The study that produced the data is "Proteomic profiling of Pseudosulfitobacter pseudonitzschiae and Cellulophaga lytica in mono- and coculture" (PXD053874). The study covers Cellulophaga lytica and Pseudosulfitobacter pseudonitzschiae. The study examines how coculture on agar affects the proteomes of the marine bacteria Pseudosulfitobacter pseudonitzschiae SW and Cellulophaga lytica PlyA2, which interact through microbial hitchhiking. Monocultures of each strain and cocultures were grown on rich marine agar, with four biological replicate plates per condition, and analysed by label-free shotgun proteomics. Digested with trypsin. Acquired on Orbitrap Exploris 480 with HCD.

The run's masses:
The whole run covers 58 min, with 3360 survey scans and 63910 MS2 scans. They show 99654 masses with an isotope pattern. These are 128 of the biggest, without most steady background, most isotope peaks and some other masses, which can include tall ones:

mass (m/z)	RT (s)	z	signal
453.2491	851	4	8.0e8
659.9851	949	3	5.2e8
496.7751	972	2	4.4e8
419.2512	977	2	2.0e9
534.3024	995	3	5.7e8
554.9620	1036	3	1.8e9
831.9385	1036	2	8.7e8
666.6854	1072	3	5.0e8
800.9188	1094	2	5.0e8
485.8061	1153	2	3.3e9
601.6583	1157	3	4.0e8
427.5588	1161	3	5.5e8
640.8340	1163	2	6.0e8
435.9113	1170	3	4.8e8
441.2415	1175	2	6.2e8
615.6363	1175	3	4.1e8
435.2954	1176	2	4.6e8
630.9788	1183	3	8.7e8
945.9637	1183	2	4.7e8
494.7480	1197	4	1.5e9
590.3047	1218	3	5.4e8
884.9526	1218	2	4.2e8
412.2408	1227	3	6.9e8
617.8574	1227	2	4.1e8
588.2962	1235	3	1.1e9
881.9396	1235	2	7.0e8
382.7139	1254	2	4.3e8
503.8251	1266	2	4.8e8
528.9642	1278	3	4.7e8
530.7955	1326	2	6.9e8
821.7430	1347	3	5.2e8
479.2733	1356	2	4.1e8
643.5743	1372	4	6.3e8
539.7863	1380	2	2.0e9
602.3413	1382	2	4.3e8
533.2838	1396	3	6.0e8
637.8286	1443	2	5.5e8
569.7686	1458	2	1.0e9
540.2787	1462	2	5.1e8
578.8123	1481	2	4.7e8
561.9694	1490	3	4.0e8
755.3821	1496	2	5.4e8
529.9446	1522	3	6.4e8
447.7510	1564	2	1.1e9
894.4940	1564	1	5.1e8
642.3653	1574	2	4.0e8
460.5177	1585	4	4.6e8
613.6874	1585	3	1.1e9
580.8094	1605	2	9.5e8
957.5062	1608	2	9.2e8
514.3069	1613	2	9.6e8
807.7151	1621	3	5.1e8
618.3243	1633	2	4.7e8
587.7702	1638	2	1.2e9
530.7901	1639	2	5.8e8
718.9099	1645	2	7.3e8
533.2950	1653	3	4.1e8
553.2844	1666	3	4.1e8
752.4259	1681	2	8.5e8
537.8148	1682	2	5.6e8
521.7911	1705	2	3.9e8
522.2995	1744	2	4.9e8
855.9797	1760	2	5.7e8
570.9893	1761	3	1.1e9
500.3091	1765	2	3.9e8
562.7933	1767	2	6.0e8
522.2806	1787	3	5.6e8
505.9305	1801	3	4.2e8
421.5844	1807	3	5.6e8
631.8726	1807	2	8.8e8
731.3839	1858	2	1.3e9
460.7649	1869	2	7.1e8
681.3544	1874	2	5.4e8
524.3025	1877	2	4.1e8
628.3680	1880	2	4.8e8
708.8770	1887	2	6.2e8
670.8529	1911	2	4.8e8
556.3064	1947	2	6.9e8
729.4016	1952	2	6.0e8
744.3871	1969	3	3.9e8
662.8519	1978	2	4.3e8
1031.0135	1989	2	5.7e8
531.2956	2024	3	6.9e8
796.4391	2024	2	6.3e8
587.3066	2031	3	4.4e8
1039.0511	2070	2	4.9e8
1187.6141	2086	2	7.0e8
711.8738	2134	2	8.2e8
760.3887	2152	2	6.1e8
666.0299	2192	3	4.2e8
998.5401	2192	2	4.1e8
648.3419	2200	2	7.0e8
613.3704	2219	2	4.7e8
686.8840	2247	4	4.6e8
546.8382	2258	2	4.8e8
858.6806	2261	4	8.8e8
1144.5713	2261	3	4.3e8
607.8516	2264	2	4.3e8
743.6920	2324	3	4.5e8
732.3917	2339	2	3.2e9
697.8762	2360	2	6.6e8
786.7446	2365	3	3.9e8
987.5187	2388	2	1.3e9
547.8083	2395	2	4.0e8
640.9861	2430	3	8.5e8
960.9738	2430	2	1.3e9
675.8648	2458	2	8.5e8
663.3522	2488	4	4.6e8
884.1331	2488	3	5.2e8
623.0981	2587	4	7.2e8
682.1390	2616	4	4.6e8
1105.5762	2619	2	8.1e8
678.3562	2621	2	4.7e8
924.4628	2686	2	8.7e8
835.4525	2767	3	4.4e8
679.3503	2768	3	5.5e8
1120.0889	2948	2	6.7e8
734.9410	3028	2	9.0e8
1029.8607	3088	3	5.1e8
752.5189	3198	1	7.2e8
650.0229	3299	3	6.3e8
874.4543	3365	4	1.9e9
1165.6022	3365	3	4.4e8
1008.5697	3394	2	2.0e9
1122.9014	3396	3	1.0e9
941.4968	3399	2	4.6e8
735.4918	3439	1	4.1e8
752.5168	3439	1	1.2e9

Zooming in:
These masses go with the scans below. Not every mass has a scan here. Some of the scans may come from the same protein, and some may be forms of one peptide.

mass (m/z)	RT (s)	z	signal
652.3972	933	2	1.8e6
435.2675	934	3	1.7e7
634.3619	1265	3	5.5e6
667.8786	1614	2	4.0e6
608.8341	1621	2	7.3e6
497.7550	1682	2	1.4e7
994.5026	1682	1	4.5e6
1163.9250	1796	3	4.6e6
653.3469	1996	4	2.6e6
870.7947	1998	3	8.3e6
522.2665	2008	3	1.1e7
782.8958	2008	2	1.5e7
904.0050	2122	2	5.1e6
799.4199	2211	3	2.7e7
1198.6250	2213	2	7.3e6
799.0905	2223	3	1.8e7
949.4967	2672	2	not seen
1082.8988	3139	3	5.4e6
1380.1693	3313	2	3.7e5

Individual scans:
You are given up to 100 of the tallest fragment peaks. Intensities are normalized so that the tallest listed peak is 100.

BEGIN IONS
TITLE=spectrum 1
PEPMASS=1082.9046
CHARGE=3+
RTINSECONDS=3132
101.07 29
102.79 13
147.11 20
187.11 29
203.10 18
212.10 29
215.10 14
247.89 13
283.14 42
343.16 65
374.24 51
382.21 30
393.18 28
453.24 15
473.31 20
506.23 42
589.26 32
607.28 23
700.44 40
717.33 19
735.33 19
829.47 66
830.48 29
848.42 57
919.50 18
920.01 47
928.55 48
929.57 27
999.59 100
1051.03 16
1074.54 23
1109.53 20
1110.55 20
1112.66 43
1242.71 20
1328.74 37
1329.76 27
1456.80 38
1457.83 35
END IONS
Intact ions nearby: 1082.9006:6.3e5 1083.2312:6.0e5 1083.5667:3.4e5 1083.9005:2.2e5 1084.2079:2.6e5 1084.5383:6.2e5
Best hit: DVQYTQINFIDAPNAVQSEIAVENLVNLK as its M+1 isotope
Assignment confidence: 85%
Next best: DVQYTQINFIDAPN(deam)AVQSEIAVENLVNLK (prob. 5%)
The 1 Da shift has two readings: isotope or deamidation.
Source protein: Processing peptidase (Celly_1022, F0RE89)
Peak assignments (top candidate): 147.11 [y1], 374.24 [y3], 473.31 [y4], 700.44 [y6], 829.47 [y7], 928.55 [y8], 999.59 [y9], 1112.66 [y10], 1328.74 [y12], 1456.80 [y13], 919.50 [y17²⁺], 215.10 [b2], 343.16 [b3], 506.23 [b4], 607.28 [b5], 735.33 [b6], 848.42 [b7], 1109.53 [b9], 589.26 [b5-H2O], 717.33 [b6-H2O], 187.11 [a2], 212.10 [internal PN], 283.14 [internal APN], 382.21 [internal PNAV], 393.18 [internal QYT], 101.07 [Imm-Q]

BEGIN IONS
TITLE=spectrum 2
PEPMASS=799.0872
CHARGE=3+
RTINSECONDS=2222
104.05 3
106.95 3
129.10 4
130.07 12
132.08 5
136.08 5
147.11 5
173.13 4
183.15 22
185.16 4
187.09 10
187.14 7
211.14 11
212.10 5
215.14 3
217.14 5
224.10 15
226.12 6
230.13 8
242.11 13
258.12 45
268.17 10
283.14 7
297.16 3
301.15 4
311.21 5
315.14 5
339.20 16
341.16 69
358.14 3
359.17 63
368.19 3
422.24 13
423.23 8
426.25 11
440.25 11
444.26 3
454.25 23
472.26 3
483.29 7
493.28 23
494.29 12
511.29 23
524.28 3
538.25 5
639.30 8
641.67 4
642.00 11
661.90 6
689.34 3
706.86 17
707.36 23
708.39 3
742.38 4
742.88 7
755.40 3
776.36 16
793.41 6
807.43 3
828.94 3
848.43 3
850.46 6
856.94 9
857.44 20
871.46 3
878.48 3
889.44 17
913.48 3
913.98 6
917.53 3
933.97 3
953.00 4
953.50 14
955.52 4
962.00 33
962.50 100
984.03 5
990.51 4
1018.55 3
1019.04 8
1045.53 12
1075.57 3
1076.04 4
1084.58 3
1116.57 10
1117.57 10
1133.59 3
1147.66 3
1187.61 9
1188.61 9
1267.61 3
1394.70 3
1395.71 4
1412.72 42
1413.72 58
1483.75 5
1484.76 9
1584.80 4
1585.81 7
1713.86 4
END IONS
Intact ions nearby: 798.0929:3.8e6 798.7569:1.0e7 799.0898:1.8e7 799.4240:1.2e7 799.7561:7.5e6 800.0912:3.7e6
Best hit: AWTIPIGATAPQAAGVIHTDFEK as its M+1 isotope
Assignment confidence: 90%
Source protein: Ribosome-binding ATPase YchF (ychF, F0RCS1)
Peak assignments: 147.11 [y1], 423.23 [y3], 538.25 [y4], 639.30 [y5], 776.36 [y6], 889.44 [y7], 1045.53 [y9], 1116.57 [y10], 1187.61 [y11], 1412.72 [y13], 706.86 [y13²⁺], 1483.75 [y14], 742.38 [y14²⁺], 1584.80 [y15], 856.94 [y17²⁺], 913.48 [y18²⁺], 962.00 [y19²⁺], 1018.55 [y20²⁺], 258.12 [b2], 359.17 [b3], 472.26 [b4], 878.48 [b18²⁺], 129.10 [y1-H2O], 1394.70 [y13-H2O], 953.00 [y19-H2O²⁺], 953.50 [y19-NH3²⁺], 341.16 [b3-H2O], 454.25 [b4-H2O], 230.13 [a2], 444.26 [a4], 183.15 [internal IP-CO], 187.14 [internal TI-CO], 211.14 [internal IP], 215.14 [internal TI], 226.12 [internal PQ], 268.17 [internal PIG], 297.16 [internal APQ], 301.15 [internal GATA], 339.20 [internal PIGA], 440.25 [internal PIGAT], 511.29 [internal PIGATA], 524.28 [internal PQAAGV], 707.36 [y13²⁺ iso1], 742.88 [y14²⁺ iso1], 857.44 [y17²⁺ iso1], 913.98 [y18²⁺ iso1], 962.50 [y19²⁺ iso1], 1019.04 [y20²⁺ iso1], 1117.57 [y10 iso1], 1188.61 [y11 iso1], 1395.71 [y13-H2O iso1], 1413.72 [y13 iso1], 1484.76 [y14 iso1], 1585.81 [y15 iso1]

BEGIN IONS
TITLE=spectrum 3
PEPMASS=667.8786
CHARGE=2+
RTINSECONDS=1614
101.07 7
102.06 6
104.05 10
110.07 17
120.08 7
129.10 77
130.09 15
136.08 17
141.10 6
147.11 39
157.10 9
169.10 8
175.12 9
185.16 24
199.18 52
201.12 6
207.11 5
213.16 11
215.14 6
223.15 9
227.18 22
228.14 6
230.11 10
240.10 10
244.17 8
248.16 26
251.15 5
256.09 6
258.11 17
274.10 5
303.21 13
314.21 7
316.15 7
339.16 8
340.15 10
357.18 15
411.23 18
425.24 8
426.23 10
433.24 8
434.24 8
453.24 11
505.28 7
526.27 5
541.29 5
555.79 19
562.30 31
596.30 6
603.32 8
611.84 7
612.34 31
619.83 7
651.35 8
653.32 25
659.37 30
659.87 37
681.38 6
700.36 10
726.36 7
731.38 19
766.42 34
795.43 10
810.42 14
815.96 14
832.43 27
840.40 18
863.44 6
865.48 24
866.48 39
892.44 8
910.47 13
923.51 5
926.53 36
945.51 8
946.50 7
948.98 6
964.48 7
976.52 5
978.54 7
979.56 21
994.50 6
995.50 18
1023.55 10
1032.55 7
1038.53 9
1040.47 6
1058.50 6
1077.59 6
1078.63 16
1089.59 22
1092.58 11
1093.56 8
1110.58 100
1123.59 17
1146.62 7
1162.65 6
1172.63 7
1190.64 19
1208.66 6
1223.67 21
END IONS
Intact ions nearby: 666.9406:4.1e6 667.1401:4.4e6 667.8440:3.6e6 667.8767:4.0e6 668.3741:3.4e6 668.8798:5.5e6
Best hit: LVKENFVAWTK
Assignment confidence: 80%
Source protein: Processing peptidase (Celly_1022, F0RE89), if the peptide is right
Peak assignments: 147.11 [y1], 248.16 [y2], 434.24 [y3], 505.28 [y4], 994.50 [y8], 213.16 [b2], 129.10 [y1-H2O], 130.09 [y1-NH3], 185.16 [a2], 659.37 [precursor-NH3²⁺], 102.06 [Imm-E], 120.08 [Imm-F], 659.87 [precursor-NH3²⁺ iso1]

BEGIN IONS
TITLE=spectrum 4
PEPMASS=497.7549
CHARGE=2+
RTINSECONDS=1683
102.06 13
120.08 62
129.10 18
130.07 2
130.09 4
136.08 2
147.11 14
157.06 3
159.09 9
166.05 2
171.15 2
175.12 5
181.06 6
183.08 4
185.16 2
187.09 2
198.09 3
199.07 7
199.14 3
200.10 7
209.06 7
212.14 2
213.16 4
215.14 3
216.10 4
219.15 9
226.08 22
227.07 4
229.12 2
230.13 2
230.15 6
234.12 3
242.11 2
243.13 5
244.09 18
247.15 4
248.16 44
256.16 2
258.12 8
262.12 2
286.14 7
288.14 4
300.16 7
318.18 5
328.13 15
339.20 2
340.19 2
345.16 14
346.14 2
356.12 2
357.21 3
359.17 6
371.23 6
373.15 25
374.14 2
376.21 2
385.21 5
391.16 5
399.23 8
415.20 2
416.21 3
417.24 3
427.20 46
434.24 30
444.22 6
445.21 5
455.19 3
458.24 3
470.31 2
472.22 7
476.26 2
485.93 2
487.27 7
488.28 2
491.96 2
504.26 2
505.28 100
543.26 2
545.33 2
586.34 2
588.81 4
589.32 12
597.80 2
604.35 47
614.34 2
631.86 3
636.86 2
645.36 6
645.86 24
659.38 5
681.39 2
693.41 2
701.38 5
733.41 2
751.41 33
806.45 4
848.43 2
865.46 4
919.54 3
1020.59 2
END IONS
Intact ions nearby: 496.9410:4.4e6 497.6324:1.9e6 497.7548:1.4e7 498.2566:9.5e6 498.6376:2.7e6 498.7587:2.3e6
Best hit: ENFVAWTK
Assignment confidence: 99%
Source protein: Processing peptidase (Celly_1022, F0RE89)
Peak assignments: 147.11 [y1], 248.16 [y2], 434.24 [y3], 505.28 [y4], 604.35 [y5], 751.41 [y6], 376.21 [y6²⁺], 865.46 [y7], 244.09 [b2], 391.16 [b3], 129.10 [y1-H2O], 130.09 [y1-NH3], 230.15 [y2-H2O], 487.27 [y4-H2O], 586.34 [y5-H2O], 733.41 [y6-H2O], 848.43 [y7-NH3], 226.08 [b2-H2O], 227.07 [b2-NH3], 373.15 [b3-H2O], 472.22 [b4-H2O], 543.26 [b5-H2O], 102.06 [a1], 216.10 [a2], 219.15 [internal FV-CO], 230.13 [internal AW-CO], 234.12 [internal NF-CO], 247.15 [internal FV], 258.12 [internal AW], 262.12 [internal NF], 288.14 [internal WT], 318.18 [internal FVA], 359.17 [internal AWT], 458.24 [internal VAWT], 504.26 [internal FVAW], 120.08 [Imm-F], 159.09 [Imm-W]

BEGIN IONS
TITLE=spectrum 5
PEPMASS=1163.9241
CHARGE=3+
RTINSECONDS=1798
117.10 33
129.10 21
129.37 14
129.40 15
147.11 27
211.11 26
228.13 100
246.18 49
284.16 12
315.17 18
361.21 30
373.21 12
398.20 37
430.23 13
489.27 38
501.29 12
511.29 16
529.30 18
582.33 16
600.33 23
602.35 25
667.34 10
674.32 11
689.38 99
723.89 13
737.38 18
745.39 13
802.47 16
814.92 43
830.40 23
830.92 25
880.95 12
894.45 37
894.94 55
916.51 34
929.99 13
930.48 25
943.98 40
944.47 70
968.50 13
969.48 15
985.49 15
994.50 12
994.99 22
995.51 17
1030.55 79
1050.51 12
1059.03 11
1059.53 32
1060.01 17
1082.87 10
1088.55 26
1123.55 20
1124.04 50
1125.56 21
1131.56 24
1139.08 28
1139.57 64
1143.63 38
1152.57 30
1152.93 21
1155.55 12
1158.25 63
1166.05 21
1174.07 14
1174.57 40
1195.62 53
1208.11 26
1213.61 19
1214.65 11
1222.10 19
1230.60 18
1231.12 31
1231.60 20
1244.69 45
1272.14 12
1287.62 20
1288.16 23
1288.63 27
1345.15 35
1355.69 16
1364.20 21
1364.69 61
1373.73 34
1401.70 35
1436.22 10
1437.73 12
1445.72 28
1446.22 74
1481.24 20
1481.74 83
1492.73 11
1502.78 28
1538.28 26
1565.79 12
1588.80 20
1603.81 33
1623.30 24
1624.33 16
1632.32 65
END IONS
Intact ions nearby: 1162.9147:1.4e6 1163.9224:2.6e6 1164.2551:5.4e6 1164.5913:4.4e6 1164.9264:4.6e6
Best hit: VQSTLAYGQKHPYGEQVTEETINNISLQDVK
Assignment confidence: 99%
Source protein: Processing peptidase (Celly_1022, F0RE89)
Peak assignments: 147.11 [y1], 246.18 [y2], 361.21 [y3], 489.27 [y4], 602.35 [y5], 689.38 [y6], 802.47 [y7], 916.51 [y8], 1030.55 [y9], 1143.63 [y10], 1244.69 [y11], 1373.73 [y12], 1502.78 [y13], 1603.81 [y14], 1139.08 [y20²⁺], 1364.20 [y24²⁺], 1445.72 [y25²⁺], 1481.24 [y26²⁺], 228.13 [b2], 315.17 [b3], 529.30 [b5], 600.33 [b6], 737.38 [b13²⁺], 830.40 [b15²⁺], 894.45 [b16²⁺], 943.98 [b17²⁺], 994.50 [b18²⁺], 1059.03 [b19²⁺], 1123.55 [b20²⁺], 1174.07 [b21²⁺], 1230.60 [b22²⁺], 1287.62 [b23²⁺], 129.10 [y1-H2O], 1355.69 [y24-NH3²⁺], 1623.30 [y29-NH3²⁺], 211.11 [b2-NH3], 398.20 [b4-H2O], 511.29 [b5-H2O], 582.33 [b6-H2O], 745.39 [b7-H2O], 930.48 [b9-H2O], 1195.62 [b11-H2O], 985.49 [b18-H2O²⁺], 1050.51 [b19-NH3²⁺], 1222.10 [b22-NH3²⁺], 1436.22 [b26-NH3²⁺], 1492.73 [b27-NH3²⁺], 1158.25 [precursor-NH3³⁺], 373.21 [internal STLA], 430.23 [internal QSTL], 944.47 [b17²⁺ iso1], 1231.12 [b22²⁺ iso1], 1364.69 [y24²⁺ iso1], 1446.22 [y25²⁺ iso1]

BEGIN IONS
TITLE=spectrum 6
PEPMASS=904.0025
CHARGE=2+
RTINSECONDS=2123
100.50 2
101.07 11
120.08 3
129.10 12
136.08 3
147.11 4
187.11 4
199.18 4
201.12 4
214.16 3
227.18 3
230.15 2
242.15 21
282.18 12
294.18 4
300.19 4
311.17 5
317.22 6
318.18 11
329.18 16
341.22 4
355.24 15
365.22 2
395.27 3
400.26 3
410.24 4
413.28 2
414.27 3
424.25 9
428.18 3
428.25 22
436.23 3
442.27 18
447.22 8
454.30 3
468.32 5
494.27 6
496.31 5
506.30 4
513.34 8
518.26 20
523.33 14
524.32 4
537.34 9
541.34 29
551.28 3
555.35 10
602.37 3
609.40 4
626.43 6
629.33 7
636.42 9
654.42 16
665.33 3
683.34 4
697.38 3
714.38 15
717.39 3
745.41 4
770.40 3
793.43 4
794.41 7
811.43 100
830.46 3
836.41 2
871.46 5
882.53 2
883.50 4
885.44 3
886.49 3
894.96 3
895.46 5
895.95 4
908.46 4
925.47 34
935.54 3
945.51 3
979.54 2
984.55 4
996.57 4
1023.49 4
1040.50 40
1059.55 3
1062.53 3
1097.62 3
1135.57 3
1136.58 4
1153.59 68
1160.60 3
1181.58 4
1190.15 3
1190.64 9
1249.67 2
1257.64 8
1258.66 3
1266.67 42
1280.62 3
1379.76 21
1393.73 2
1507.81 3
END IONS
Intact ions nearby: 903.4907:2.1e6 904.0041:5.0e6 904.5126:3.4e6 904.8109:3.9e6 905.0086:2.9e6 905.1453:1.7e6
Best hit: VSIQLIIDNPPVAEGNK
Assignment confidence: 99%
Source protein: Processing peptidase (Celly_1022, F0RE89)
Peak assignments: 147.11 [y1], 318.18 [y3], 447.22 [y4], 518.26 [y5], 714.38 [y7], 811.43 [y8], 925.47 [y9], 1040.50 [y10], 1153.59 [y11], 1266.67 [y12], 1379.76 [y13], 1507.81 [y14], 187.11 [b2], 300.19 [b3], 428.25 [b4], 541.34 [b5], 654.42 [b6], 882.53 [b8], 996.57 [b9], 129.10 [y1-H2O], 793.43 [y8-H2O], 794.41 [y8-NH3], 1135.57 [y11-H2O], 745.41 [y14-H2O²⁺], 282.18 [b3-H2O], 410.24 [b4-H2O], 523.33 [b5-H2O], 979.54 [b9-NH3], 400.26 [a4], 513.34 [a5], 626.43 [a6], 199.18 [internal LI-CO], 201.12 [internal SI], 214.16 [internal IQ-CO], 227.18 [internal LI], 242.15 [internal IQ], 294.18 [internal PPV], 311.17 [internal SIQ-H2O], 329.18 [internal SIQ], 355.24 [internal IQL], 365.22 [internal PPVA], 442.27 [internal SIQL], 468.32 [internal IQLI], 551.28 [internal PPVAEG], 101.07 [Imm-Q], 1136.58 [y11-H2O iso1]

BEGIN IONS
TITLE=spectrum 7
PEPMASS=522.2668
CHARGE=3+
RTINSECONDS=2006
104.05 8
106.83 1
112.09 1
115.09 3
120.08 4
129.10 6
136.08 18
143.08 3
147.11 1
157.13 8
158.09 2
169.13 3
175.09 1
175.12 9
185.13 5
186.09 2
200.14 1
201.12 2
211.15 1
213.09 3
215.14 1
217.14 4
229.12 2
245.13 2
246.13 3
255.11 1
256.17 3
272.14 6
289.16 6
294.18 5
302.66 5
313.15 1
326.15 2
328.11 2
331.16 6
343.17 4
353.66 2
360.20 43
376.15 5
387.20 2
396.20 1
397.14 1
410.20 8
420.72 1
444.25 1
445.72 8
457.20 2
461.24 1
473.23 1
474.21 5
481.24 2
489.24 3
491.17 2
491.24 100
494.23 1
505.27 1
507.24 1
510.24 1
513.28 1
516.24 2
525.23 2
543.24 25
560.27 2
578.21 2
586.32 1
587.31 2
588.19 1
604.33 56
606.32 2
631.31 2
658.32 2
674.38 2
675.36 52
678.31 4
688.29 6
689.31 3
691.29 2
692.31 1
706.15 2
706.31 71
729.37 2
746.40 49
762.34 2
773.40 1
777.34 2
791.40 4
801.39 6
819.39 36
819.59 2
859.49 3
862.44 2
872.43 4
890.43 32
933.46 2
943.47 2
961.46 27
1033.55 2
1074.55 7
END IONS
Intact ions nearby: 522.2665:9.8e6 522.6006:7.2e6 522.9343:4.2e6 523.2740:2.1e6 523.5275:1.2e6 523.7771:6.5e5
Best hit: KSDPDYLAALMANR
Assignment confidence: 99%
Source protein: Processing peptidase (Celly_1022, F0RE89)
Peak assignments: 175.12 [y1], 289.16 [y2], 360.20 [y3], 491.24 [y4], 246.13 [y4²⁺], 604.33 [y5], 302.66 [y5²⁺], 675.36 [y6], 746.40 [y7], 859.49 [y8], 331.16 [b3], 543.24 [b5], 706.31 [b6], 353.66 [b6²⁺], 819.39 [b7], 410.20 [b7²⁺], 890.43 [b8], 445.72 [b8²⁺], 961.46 [b9], 481.24 [b9²⁺], 1074.55 [b10], 158.09 [y1-NH3], 272.14 [y2-NH3], 343.17 [y3-NH3], 474.21 [y4-NH3], 729.37 [y7-NH3], 313.15 [b3-H2O], 525.23 [b5-H2O], 678.31 [a6], 933.46 [a9], 115.09 [internal AA-CO], 143.08 [internal AA], 157.13 [internal LA-CO], 185.13 [internal LA], 186.09 [internal AN], 213.09 [internal DP], 217.14 [internal LM-CO], 245.13 [internal LM], 256.17 [internal LAA], 328.11 [internal DPD], 376.15 [internal PDY], 387.20 [internal AALM], 489.24 [internal PDYL], 560.27 [internal PDYLA], 631.31 [internal PDYLAA], 104.05 [Imm-M], 112.09 [Imm-R-NH3], 136.08 [Imm-Y]

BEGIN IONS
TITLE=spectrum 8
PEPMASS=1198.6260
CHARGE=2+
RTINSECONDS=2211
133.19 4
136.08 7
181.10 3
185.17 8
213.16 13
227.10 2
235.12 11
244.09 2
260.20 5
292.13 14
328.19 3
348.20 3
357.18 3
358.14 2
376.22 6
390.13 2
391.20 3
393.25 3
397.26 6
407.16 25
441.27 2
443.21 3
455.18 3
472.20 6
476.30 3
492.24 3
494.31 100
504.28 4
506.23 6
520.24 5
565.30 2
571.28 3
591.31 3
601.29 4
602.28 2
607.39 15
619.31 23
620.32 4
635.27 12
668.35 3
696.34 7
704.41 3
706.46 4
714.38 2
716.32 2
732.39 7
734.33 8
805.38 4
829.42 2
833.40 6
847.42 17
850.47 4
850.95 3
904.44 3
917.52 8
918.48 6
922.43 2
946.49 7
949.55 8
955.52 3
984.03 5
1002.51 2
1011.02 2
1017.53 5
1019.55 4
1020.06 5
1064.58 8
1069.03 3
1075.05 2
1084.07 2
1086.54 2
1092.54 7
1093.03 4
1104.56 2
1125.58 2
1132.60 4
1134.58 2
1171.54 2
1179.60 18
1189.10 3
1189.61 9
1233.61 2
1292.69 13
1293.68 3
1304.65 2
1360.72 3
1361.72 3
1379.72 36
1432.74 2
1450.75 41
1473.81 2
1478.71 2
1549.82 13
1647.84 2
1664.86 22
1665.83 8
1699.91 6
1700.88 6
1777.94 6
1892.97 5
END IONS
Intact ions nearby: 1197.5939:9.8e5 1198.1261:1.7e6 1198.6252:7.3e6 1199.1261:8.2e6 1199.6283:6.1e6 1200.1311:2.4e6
Best hit: MPEAGPLPEINLSEPQRFELK as its M+1 isotope
Assignment confidence: 90%
Source protein: Processing peptidase (Celly_1022, F0RE89)
Peak assignments: 260.20 [y2], 917.52 [y7], 1360.72 [y11], 1473.81 [y12], 1699.91 [y14], 955.52 [y16²⁺], 984.03 [y17²⁺], 1019.55 [y18²⁺], 1084.07 [y19²⁺], 1132.60 [y20²⁺], 358.14 [b3], 696.34 [b7], 922.43 [b9], 1478.71 [b14], 1075.05 [y19-H2O²⁺], 668.35 [a7], 1189.10 [precursor-H2O²⁺], 1189.61 [precursor-NH3²⁺], 1020.06 [y18²⁺ iso1], 1361.72 [y11 iso1]

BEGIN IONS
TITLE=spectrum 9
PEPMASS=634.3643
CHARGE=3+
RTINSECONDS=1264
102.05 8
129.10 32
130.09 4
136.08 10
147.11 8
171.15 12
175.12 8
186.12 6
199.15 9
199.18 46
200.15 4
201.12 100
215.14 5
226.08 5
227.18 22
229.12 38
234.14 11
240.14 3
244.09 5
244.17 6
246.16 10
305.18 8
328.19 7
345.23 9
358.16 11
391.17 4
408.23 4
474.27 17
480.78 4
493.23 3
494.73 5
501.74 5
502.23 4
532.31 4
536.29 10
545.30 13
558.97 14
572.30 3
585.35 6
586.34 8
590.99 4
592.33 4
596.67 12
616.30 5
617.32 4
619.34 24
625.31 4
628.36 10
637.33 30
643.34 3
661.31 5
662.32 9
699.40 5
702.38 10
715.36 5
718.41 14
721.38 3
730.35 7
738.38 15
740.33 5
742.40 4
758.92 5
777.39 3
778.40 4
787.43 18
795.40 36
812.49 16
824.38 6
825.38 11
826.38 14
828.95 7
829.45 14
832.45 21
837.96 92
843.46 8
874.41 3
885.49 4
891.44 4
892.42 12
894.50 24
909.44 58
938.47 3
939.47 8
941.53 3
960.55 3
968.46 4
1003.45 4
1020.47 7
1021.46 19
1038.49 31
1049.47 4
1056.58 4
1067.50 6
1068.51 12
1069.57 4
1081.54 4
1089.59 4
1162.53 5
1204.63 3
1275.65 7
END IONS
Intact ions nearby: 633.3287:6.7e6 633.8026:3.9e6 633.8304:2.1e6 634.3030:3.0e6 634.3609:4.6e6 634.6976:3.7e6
Best hit: ILTGLKADEKNVSNIASK
Assignment confidence: 99%
Source protein: Processing peptidase (Celly_1022, F0RE89)
Peak assignments: 147.11 [y1], 234.14 [y2], 305.18 [y3], 532.31 [y5], 619.34 [y6], 718.41 [y7], 832.45 [y8], 960.55 [y9], 480.78 [y9²⁺], 1089.59 [y10], 545.30 [y10²⁺], 1275.65 [y12], 702.38 [y13²⁺], 758.92 [y14²⁺], 787.43 [y15²⁺], 837.96 [y16²⁺], 558.97 [y16³⁺], 894.50 [y17²⁺], 596.67 [y17³⁺], 227.18 [b2], 812.49 [b8], 941.53 [b9], 592.33 [b11²⁺], 742.40 [b14²⁺], 129.10 [y1-H2O], 130.09 [y1-NH3], 201.12 [y4-NH3²⁺], 536.29 [y10-H2O²⁺], 828.95 [y16-H2O²⁺], 829.45 [y16-NH3²⁺], 885.49 [y17-H2O²⁺], 199.18 [a2], 628.36 [precursor-H2O³⁺], 215.14 [internal LT], 102.05 [Imm-E]
Apparently also in the isolation window: DLENGTYEVAR/2 at m/z 633.80, with 175.12 [y1], 229.12 [b2], 246.16 [y2], 345.23 [y3], 358.16 [b3], 474.27 [y4], 637.33 [y5], 738.38 [y6], 795.40 [y7], 909.44 [y8], 1038.49 [y9]

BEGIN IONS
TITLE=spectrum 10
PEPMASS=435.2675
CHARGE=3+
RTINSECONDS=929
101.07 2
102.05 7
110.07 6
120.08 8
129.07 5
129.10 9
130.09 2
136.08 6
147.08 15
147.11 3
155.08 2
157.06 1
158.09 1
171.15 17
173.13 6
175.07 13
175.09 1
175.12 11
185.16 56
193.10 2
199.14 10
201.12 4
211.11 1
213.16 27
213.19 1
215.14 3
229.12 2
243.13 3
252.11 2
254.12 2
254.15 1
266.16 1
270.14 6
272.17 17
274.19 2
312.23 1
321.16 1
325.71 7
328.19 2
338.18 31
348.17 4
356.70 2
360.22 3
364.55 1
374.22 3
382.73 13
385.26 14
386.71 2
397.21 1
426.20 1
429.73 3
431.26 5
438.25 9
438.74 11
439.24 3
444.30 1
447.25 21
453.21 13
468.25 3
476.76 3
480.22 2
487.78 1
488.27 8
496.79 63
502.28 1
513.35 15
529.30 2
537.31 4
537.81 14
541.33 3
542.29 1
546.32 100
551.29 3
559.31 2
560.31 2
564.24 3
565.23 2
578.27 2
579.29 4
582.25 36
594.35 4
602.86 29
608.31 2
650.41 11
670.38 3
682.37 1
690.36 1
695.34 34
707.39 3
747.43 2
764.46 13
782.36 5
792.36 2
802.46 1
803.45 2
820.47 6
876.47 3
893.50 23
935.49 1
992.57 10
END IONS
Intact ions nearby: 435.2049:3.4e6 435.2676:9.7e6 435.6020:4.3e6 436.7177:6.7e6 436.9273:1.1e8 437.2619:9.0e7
Best hit: VLVVENHKLPR
Assignment confidence: 99%
Source protein: Processing peptidase (Celly_1022, F0RE89)
Peak assignments: 175.12 [y1], 272.17 [y2], 385.26 [y3], 513.35 [y4], 650.41 [y5], 325.71 [y5²⁺], 382.73 [y6²⁺], 893.50 [y7], 447.25 [y7²⁺], 992.57 [y8], 496.79 [y8²⁺], 546.32 [y9²⁺], 364.55 [y9³⁺], 602.86 [y10²⁺], 213.16 [b2], 312.23 [b3], 158.09 [y1-NH3], 747.43 [y6-NH3], 374.22 [y6-NH3²⁺], 876.47 [y7-NH3], 438.25 [y7-H2O²⁺], 438.74 [y7-NH3²⁺], 487.78 [y8-H2O²⁺], 488.27 [y8-NH3²⁺], 537.31 [y9-H2O²⁺], 537.81 [y9-NH3²⁺], 594.35 [y10-NH3²⁺], 185.16 [a2], 171.15 [internal VV-CO], 199.14 [internal VV], 201.12 [internal VE-CO], 211.11 [internal VE-H2O], 229.12 [internal VE], 252.11 [internal NH], 266.16 [internal HK], 328.19 [internal VVE], 102.05 [Imm-E], 110.07 [Imm-H]
Apparently also in the isolation window: SSLEDYR/2 at m/z 435.20, with 175.07 [b2], 338.18 [y2], 453.21 [y3], 582.25 [y4], 695.34 [y5], 782.36 [y6]

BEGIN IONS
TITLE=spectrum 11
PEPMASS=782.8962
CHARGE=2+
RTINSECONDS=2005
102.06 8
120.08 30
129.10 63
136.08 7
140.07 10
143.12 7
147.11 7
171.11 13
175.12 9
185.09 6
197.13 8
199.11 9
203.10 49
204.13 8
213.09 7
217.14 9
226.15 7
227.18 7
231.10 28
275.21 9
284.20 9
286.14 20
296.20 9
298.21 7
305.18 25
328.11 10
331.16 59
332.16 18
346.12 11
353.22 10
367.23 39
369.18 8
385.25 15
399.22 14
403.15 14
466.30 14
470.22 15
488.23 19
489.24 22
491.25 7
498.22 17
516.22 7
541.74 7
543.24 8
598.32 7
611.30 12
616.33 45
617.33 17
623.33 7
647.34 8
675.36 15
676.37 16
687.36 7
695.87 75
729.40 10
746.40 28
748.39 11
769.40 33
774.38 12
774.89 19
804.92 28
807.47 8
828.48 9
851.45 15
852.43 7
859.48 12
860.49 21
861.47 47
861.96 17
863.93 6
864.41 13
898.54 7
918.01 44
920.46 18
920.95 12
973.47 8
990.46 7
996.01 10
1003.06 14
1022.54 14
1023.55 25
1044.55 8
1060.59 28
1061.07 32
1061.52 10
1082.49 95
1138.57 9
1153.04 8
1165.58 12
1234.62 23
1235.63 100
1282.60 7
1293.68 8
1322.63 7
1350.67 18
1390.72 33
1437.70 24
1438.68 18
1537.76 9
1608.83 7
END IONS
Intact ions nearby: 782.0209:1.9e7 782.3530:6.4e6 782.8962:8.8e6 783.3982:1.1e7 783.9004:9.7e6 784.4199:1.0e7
Same neutral mass as scan 7, at another charge and at about the same time. Recurring here: that scan's b3, b5, y1, y4, y6, y7 and y8.
Best hit: KSDPDYLAALMANR
Assignment confidence: 90%
Source protein: Processing peptidase (Celly_1022, F0RE89)
Peak assignments: 175.12 [y1], 491.25 [y4], 675.36 [y6], 746.40 [y7], 859.48 [y8], 1022.54 [y9], 1234.62 [y11], 331.16 [b3], 543.24 [b5], 199.11 [b2-NH3], 774.38 [precursor-NH3²⁺], 136.08 [Imm-Y], 774.89 [precursor-NH3²⁺ iso1]

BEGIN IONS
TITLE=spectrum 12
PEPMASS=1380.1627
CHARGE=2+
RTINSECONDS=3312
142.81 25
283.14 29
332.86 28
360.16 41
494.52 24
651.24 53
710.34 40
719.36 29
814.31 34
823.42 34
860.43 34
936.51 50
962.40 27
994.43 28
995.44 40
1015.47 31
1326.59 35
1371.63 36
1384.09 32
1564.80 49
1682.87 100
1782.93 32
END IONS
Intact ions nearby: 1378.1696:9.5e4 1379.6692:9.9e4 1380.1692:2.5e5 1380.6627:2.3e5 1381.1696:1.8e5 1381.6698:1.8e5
Best hit: QFYNDYFVPANAYMVIIGDVEYK
Assignment confidence: 60%
Source protein: Processing peptidase (Celly_1022, F0RE89), if the peptide is right
Peak assignments: 710.34 [y6], 823.42 [y7], 936.51 [y8], 1682.87 [y15], 651.24 [b5-NH3], 814.31 [b6-NH3], 1371.63 [precursor-NH3²⁺]

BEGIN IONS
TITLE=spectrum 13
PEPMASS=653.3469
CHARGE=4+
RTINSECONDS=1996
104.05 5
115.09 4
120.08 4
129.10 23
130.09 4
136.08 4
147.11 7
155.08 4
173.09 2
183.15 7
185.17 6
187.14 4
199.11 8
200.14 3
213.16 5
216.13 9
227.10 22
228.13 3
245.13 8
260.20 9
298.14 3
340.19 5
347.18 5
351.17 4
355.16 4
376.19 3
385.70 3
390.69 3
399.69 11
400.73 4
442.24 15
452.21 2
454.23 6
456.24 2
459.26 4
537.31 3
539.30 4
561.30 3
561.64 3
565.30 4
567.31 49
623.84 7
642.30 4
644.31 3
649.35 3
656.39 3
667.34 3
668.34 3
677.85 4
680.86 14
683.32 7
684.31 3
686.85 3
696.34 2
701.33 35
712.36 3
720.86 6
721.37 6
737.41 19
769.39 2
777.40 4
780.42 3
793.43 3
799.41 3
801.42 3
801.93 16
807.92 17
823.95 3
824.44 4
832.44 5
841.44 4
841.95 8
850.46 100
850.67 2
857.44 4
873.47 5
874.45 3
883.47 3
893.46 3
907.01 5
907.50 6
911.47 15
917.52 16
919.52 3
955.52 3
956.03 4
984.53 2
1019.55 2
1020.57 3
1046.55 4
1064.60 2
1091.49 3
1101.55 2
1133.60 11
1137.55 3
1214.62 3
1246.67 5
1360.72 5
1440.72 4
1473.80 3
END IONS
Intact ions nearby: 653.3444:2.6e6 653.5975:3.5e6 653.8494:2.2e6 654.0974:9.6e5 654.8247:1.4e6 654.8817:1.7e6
Best hit: SKMPEAGPLPEINLSEPQRFELK
Assignment confidence: 99%
Source protein: Processing peptidase (Celly_1022, F0RE89)
Peak assignments: 147.11 [y1], 260.20 [y2], 917.52 [y7], 459.26 [y7²⁺], 1046.55 [y8], 1133.60 [y9], 567.31 [y9²⁺], 1246.67 [y10], 623.84 [y10²⁺], 1360.72 [y11], 680.86 [y11²⁺], 1473.80 [y12], 737.41 [y12²⁺], 801.93 [y13²⁺], 850.46 [y14²⁺], 955.52 [y16²⁺], 1019.55 [y18²⁺], 216.13 [b2], 347.18 [b3], 644.31 [b6], 701.33 [b7], 351.17 [b7²⁺], 399.69 [b8²⁺], 911.47 [b9], 456.24 [b9²⁺], 1137.55 [b11], 129.10 [y1-H2O], 130.09 [y1-NH3], 841.44 [y14-H2O²⁺], 841.95 [y14-NH3²⁺], 199.11 [b2-NH3], 683.32 [b7-H2O], 390.69 [b8-H2O²⁺], 893.46 [b9-H2O], 883.47 [a9], 155.08 [internal GP], 200.14 [internal IN-CO], 227.10 [internal PE], 228.13 [internal IN], 298.14 [internal PEA], 340.19 [internal LPE], 355.16 [internal EPQ], 452.21 [internal PEAGP], 454.23 [internal PEIN], 565.30 [internal PEAGPL], 104.05 [Imm-M], 120.08 [Imm-F], 956.03 [y16²⁺ iso1]

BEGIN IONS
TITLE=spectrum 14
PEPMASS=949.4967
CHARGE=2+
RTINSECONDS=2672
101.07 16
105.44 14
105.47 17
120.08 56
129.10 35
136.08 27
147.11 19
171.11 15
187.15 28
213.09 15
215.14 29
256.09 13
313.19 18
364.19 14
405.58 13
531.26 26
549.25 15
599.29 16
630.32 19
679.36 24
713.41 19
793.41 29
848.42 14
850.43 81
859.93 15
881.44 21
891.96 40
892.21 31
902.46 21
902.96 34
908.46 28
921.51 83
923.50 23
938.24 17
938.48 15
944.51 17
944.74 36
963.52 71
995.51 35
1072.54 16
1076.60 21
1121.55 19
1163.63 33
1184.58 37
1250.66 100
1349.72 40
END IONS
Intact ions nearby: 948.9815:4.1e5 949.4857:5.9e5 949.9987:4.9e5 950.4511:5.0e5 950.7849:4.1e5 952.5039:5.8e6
Best hit: AGVSSFVSSLLGNGSTSISK
Assignment confidence: 90%
Source protein: Processing peptidase (Celly_1022, F0RE89)
Peak assignments: 147.11 [y1], 679.36 [y7], 793.41 [y8], 850.43 [y9], 963.52 [y10], 1076.60 [y11], 1163.63 [y12], 1250.66 [y13], 1349.72 [y14], 129.10 [y1-H2O], 531.26 [b6-H2O], 101.07 [a2], 171.11 [internal LG], 120.08 [Imm-F]

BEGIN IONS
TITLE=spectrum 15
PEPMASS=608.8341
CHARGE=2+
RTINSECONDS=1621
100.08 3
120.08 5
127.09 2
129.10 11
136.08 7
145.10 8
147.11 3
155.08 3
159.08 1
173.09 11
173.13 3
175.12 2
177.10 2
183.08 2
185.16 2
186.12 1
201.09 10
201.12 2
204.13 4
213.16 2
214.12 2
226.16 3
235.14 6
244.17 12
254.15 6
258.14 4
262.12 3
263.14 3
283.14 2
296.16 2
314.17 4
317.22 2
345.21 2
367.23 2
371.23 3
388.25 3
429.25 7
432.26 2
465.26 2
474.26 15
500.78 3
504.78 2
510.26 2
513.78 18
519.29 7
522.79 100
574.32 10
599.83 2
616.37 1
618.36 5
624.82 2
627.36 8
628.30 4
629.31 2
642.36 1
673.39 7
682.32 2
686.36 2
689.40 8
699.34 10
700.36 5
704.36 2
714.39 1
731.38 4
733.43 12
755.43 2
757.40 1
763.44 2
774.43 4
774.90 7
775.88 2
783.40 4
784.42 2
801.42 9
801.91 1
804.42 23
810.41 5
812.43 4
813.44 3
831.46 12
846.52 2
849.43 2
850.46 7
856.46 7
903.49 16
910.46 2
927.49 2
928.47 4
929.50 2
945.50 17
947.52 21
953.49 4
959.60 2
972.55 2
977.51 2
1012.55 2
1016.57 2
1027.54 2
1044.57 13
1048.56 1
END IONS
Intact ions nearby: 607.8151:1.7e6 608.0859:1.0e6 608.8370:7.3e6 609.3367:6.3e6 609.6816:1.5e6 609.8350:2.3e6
Best hit: ATPPSFSLATPK
Assignment confidence: 99%
Source protein: Processing peptidase (Celly_1022, F0RE89)
Peak assignments: 147.11 [y1], 244.17 [y2], 345.21 [y3], 616.37 [y6], 763.44 [y7], 850.46 [y8], 947.52 [y9], 474.26 [y9²⁺], 1044.57 [y10], 522.79 [y10²⁺], 173.09 [b2], 801.42 [b8], 129.10 [y1-H2O], 226.16 [y2-H2O], 465.26 [y9-H2O²⁺], 1027.54 [y10-NH3], 513.78 [y10-H2O²⁺], 155.08 [b2-H2O], 783.40 [b8-H2O], 145.10 [a2], 599.83 [precursor-H2O²⁺], 173.13 [internal SL-CO], 201.12 [internal SL], 296.16 [internal TPP], 120.08 [Imm-F]

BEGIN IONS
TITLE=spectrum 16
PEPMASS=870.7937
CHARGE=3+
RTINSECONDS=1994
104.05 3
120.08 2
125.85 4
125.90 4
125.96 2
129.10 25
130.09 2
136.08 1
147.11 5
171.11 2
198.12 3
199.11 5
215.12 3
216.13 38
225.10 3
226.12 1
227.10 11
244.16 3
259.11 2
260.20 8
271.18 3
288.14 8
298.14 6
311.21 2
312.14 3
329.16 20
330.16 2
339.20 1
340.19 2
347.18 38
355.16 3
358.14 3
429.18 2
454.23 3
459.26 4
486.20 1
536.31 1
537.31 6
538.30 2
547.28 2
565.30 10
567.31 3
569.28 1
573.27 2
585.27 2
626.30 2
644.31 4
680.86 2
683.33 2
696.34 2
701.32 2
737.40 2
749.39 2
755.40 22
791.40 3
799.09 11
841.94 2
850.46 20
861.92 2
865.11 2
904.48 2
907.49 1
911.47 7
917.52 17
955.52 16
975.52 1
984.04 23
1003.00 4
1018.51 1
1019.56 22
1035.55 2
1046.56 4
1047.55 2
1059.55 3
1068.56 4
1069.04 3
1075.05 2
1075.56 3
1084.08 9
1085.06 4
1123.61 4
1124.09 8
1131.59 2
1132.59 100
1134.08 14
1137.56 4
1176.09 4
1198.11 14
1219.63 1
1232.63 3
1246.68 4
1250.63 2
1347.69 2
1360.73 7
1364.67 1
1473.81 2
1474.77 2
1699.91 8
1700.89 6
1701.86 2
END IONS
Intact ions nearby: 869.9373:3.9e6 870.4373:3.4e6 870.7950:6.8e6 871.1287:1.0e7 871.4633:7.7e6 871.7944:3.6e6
The same neutral mass as scan 13, in a different charge state and at about the same time. The peaks in common include that scan's y10, y11, y11²⁺, y12, y12²⁺, y14²⁺, y16²⁺ and y18²⁺.
Best hit: SKMPEAGPLPEINLSEPQRFELK
Assignment confidence: 99%
Source protein: Processing peptidase (Celly_1022, F0RE89)
Peak assignments: 147.11 [y1], 260.20 [y2], 536.31 [y4], 917.52 [y7], 459.26 [y7²⁺], 1046.56 [y8], 1246.68 [y10], 1360.73 [y11], 680.86 [y11²⁺], 1473.81 [y12], 737.40 [y12²⁺], 1699.91 [y14], 850.46 [y14²⁺], 955.52 [y16²⁺], 984.04 [y17²⁺], 1019.56 [y18²⁺], 1084.08 [y19²⁺], 1132.59 [y20²⁺], 755.40 [y20³⁺], 1198.11 [y21²⁺], 799.09 [y21³⁺], 216.13 [b2], 347.18 [b3], 573.27 [b5], 644.31 [b6], 701.32 [b7], 911.47 [b9], 1137.56 [b11], 569.28 [b11²⁺], 1364.67 [b13], 1176.09 [b21²⁺], 1232.63 [b22²⁺], 129.10 [y1-H2O], 130.09 [y1-NH3], 841.94 [y14-NH3²⁺], 975.52 [y17-NH3²⁺], 1075.56 [y19-NH3²⁺], 1123.61 [y20-H2O²⁺], 1124.09 [y20-NH3²⁺], 198.12 [b2-H2O], 199.11 [b2-NH3], 329.16 [b3-H2O], 626.30 [b6-H2O], 865.11 [precursor-NH3³⁺], 227.10 [internal PE], 298.14 [internal PEA], 339.20 [internal AGPL], 340.19 [internal LPE], 355.16 [internal EPQ], 358.14 [internal MPE], 429.18 [internal MPEA], 454.23 [internal PEIN], 565.30 [internal PEAGPL], 567.31 [internal PEINL], 104.05 [Imm-M], 120.08 [Imm-F]

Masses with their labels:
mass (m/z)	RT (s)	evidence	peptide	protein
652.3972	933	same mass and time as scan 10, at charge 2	VLVVENHKLPR	Processing peptidase (F0RE89)
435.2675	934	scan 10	VLVVENHKLPR	Processing peptidase (F0RE89)
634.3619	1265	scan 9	ILTGLKADEKNVSNIASK	Processing peptidase (F0RE89)
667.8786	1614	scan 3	LVKENFVAWTK (uncertain)	Processing peptidase (F0RE89), if the peptide is right
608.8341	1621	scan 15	ATPPSFSLATPK	Processing peptidase (F0RE89)
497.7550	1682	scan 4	ENFVAWTK	Processing peptidase (F0RE89)
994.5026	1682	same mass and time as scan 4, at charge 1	ENFVAWTK	Processing peptidase (F0RE89)
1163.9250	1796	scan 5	VQSTLAYGQKHPYGEQVTEETINNISLQDVK	Processing peptidase (F0RE89)
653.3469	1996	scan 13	SKMPEAGPLPEINLSEPQRFELK	Processing peptidase (F0RE89)
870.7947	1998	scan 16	SKMPEAGPLPEINLSEPQRFELK	Processing peptidase (F0RE89)
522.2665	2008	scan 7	KSDPDYLAALMANR	Processing peptidase (F0RE89)
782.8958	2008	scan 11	KSDPDYLAALMANR	Processing peptidase (F0RE89)
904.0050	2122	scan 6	VSIQLIIDNPPVAEGNK	Processing peptidase (F0RE89)
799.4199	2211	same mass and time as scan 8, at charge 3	MPEAGPLPEINLSEPQRFELK as its M+1 isotope	Processing peptidase (F0RE89)
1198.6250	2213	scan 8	MPEAGPLPEINLSEPQRFELK as its M+1 isotope	Processing peptidase (F0RE89)
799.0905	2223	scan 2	AWTIPIGATAPQAAGVIHTDFEK as its M+1 isotope	ychF
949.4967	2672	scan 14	AGVSSFVSSLLGNGSTSISK	Processing peptidase (F0RE89)
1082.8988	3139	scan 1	DVQYTQINFIDAPNAVQSEIAVENLVNLK as its M+1 isotope	Processing peptidase (F0RE89)
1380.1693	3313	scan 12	QFYNDYFVPANAYMVIIGDVEYK (uncertain)	Processing peptidase (F0RE89), if the peptide is right

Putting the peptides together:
- Scans 1, 4, 5, 6, 7, 8, 9, 10, 11, 13, 14, 15 and 16: 11 peptides of Processing peptidase (Celly_1022, F0RE89). These scans cover residues 24-46, 51-98, 156-204 and 235-297 of its 685 residues. Scans 3 and 12 may belong here too.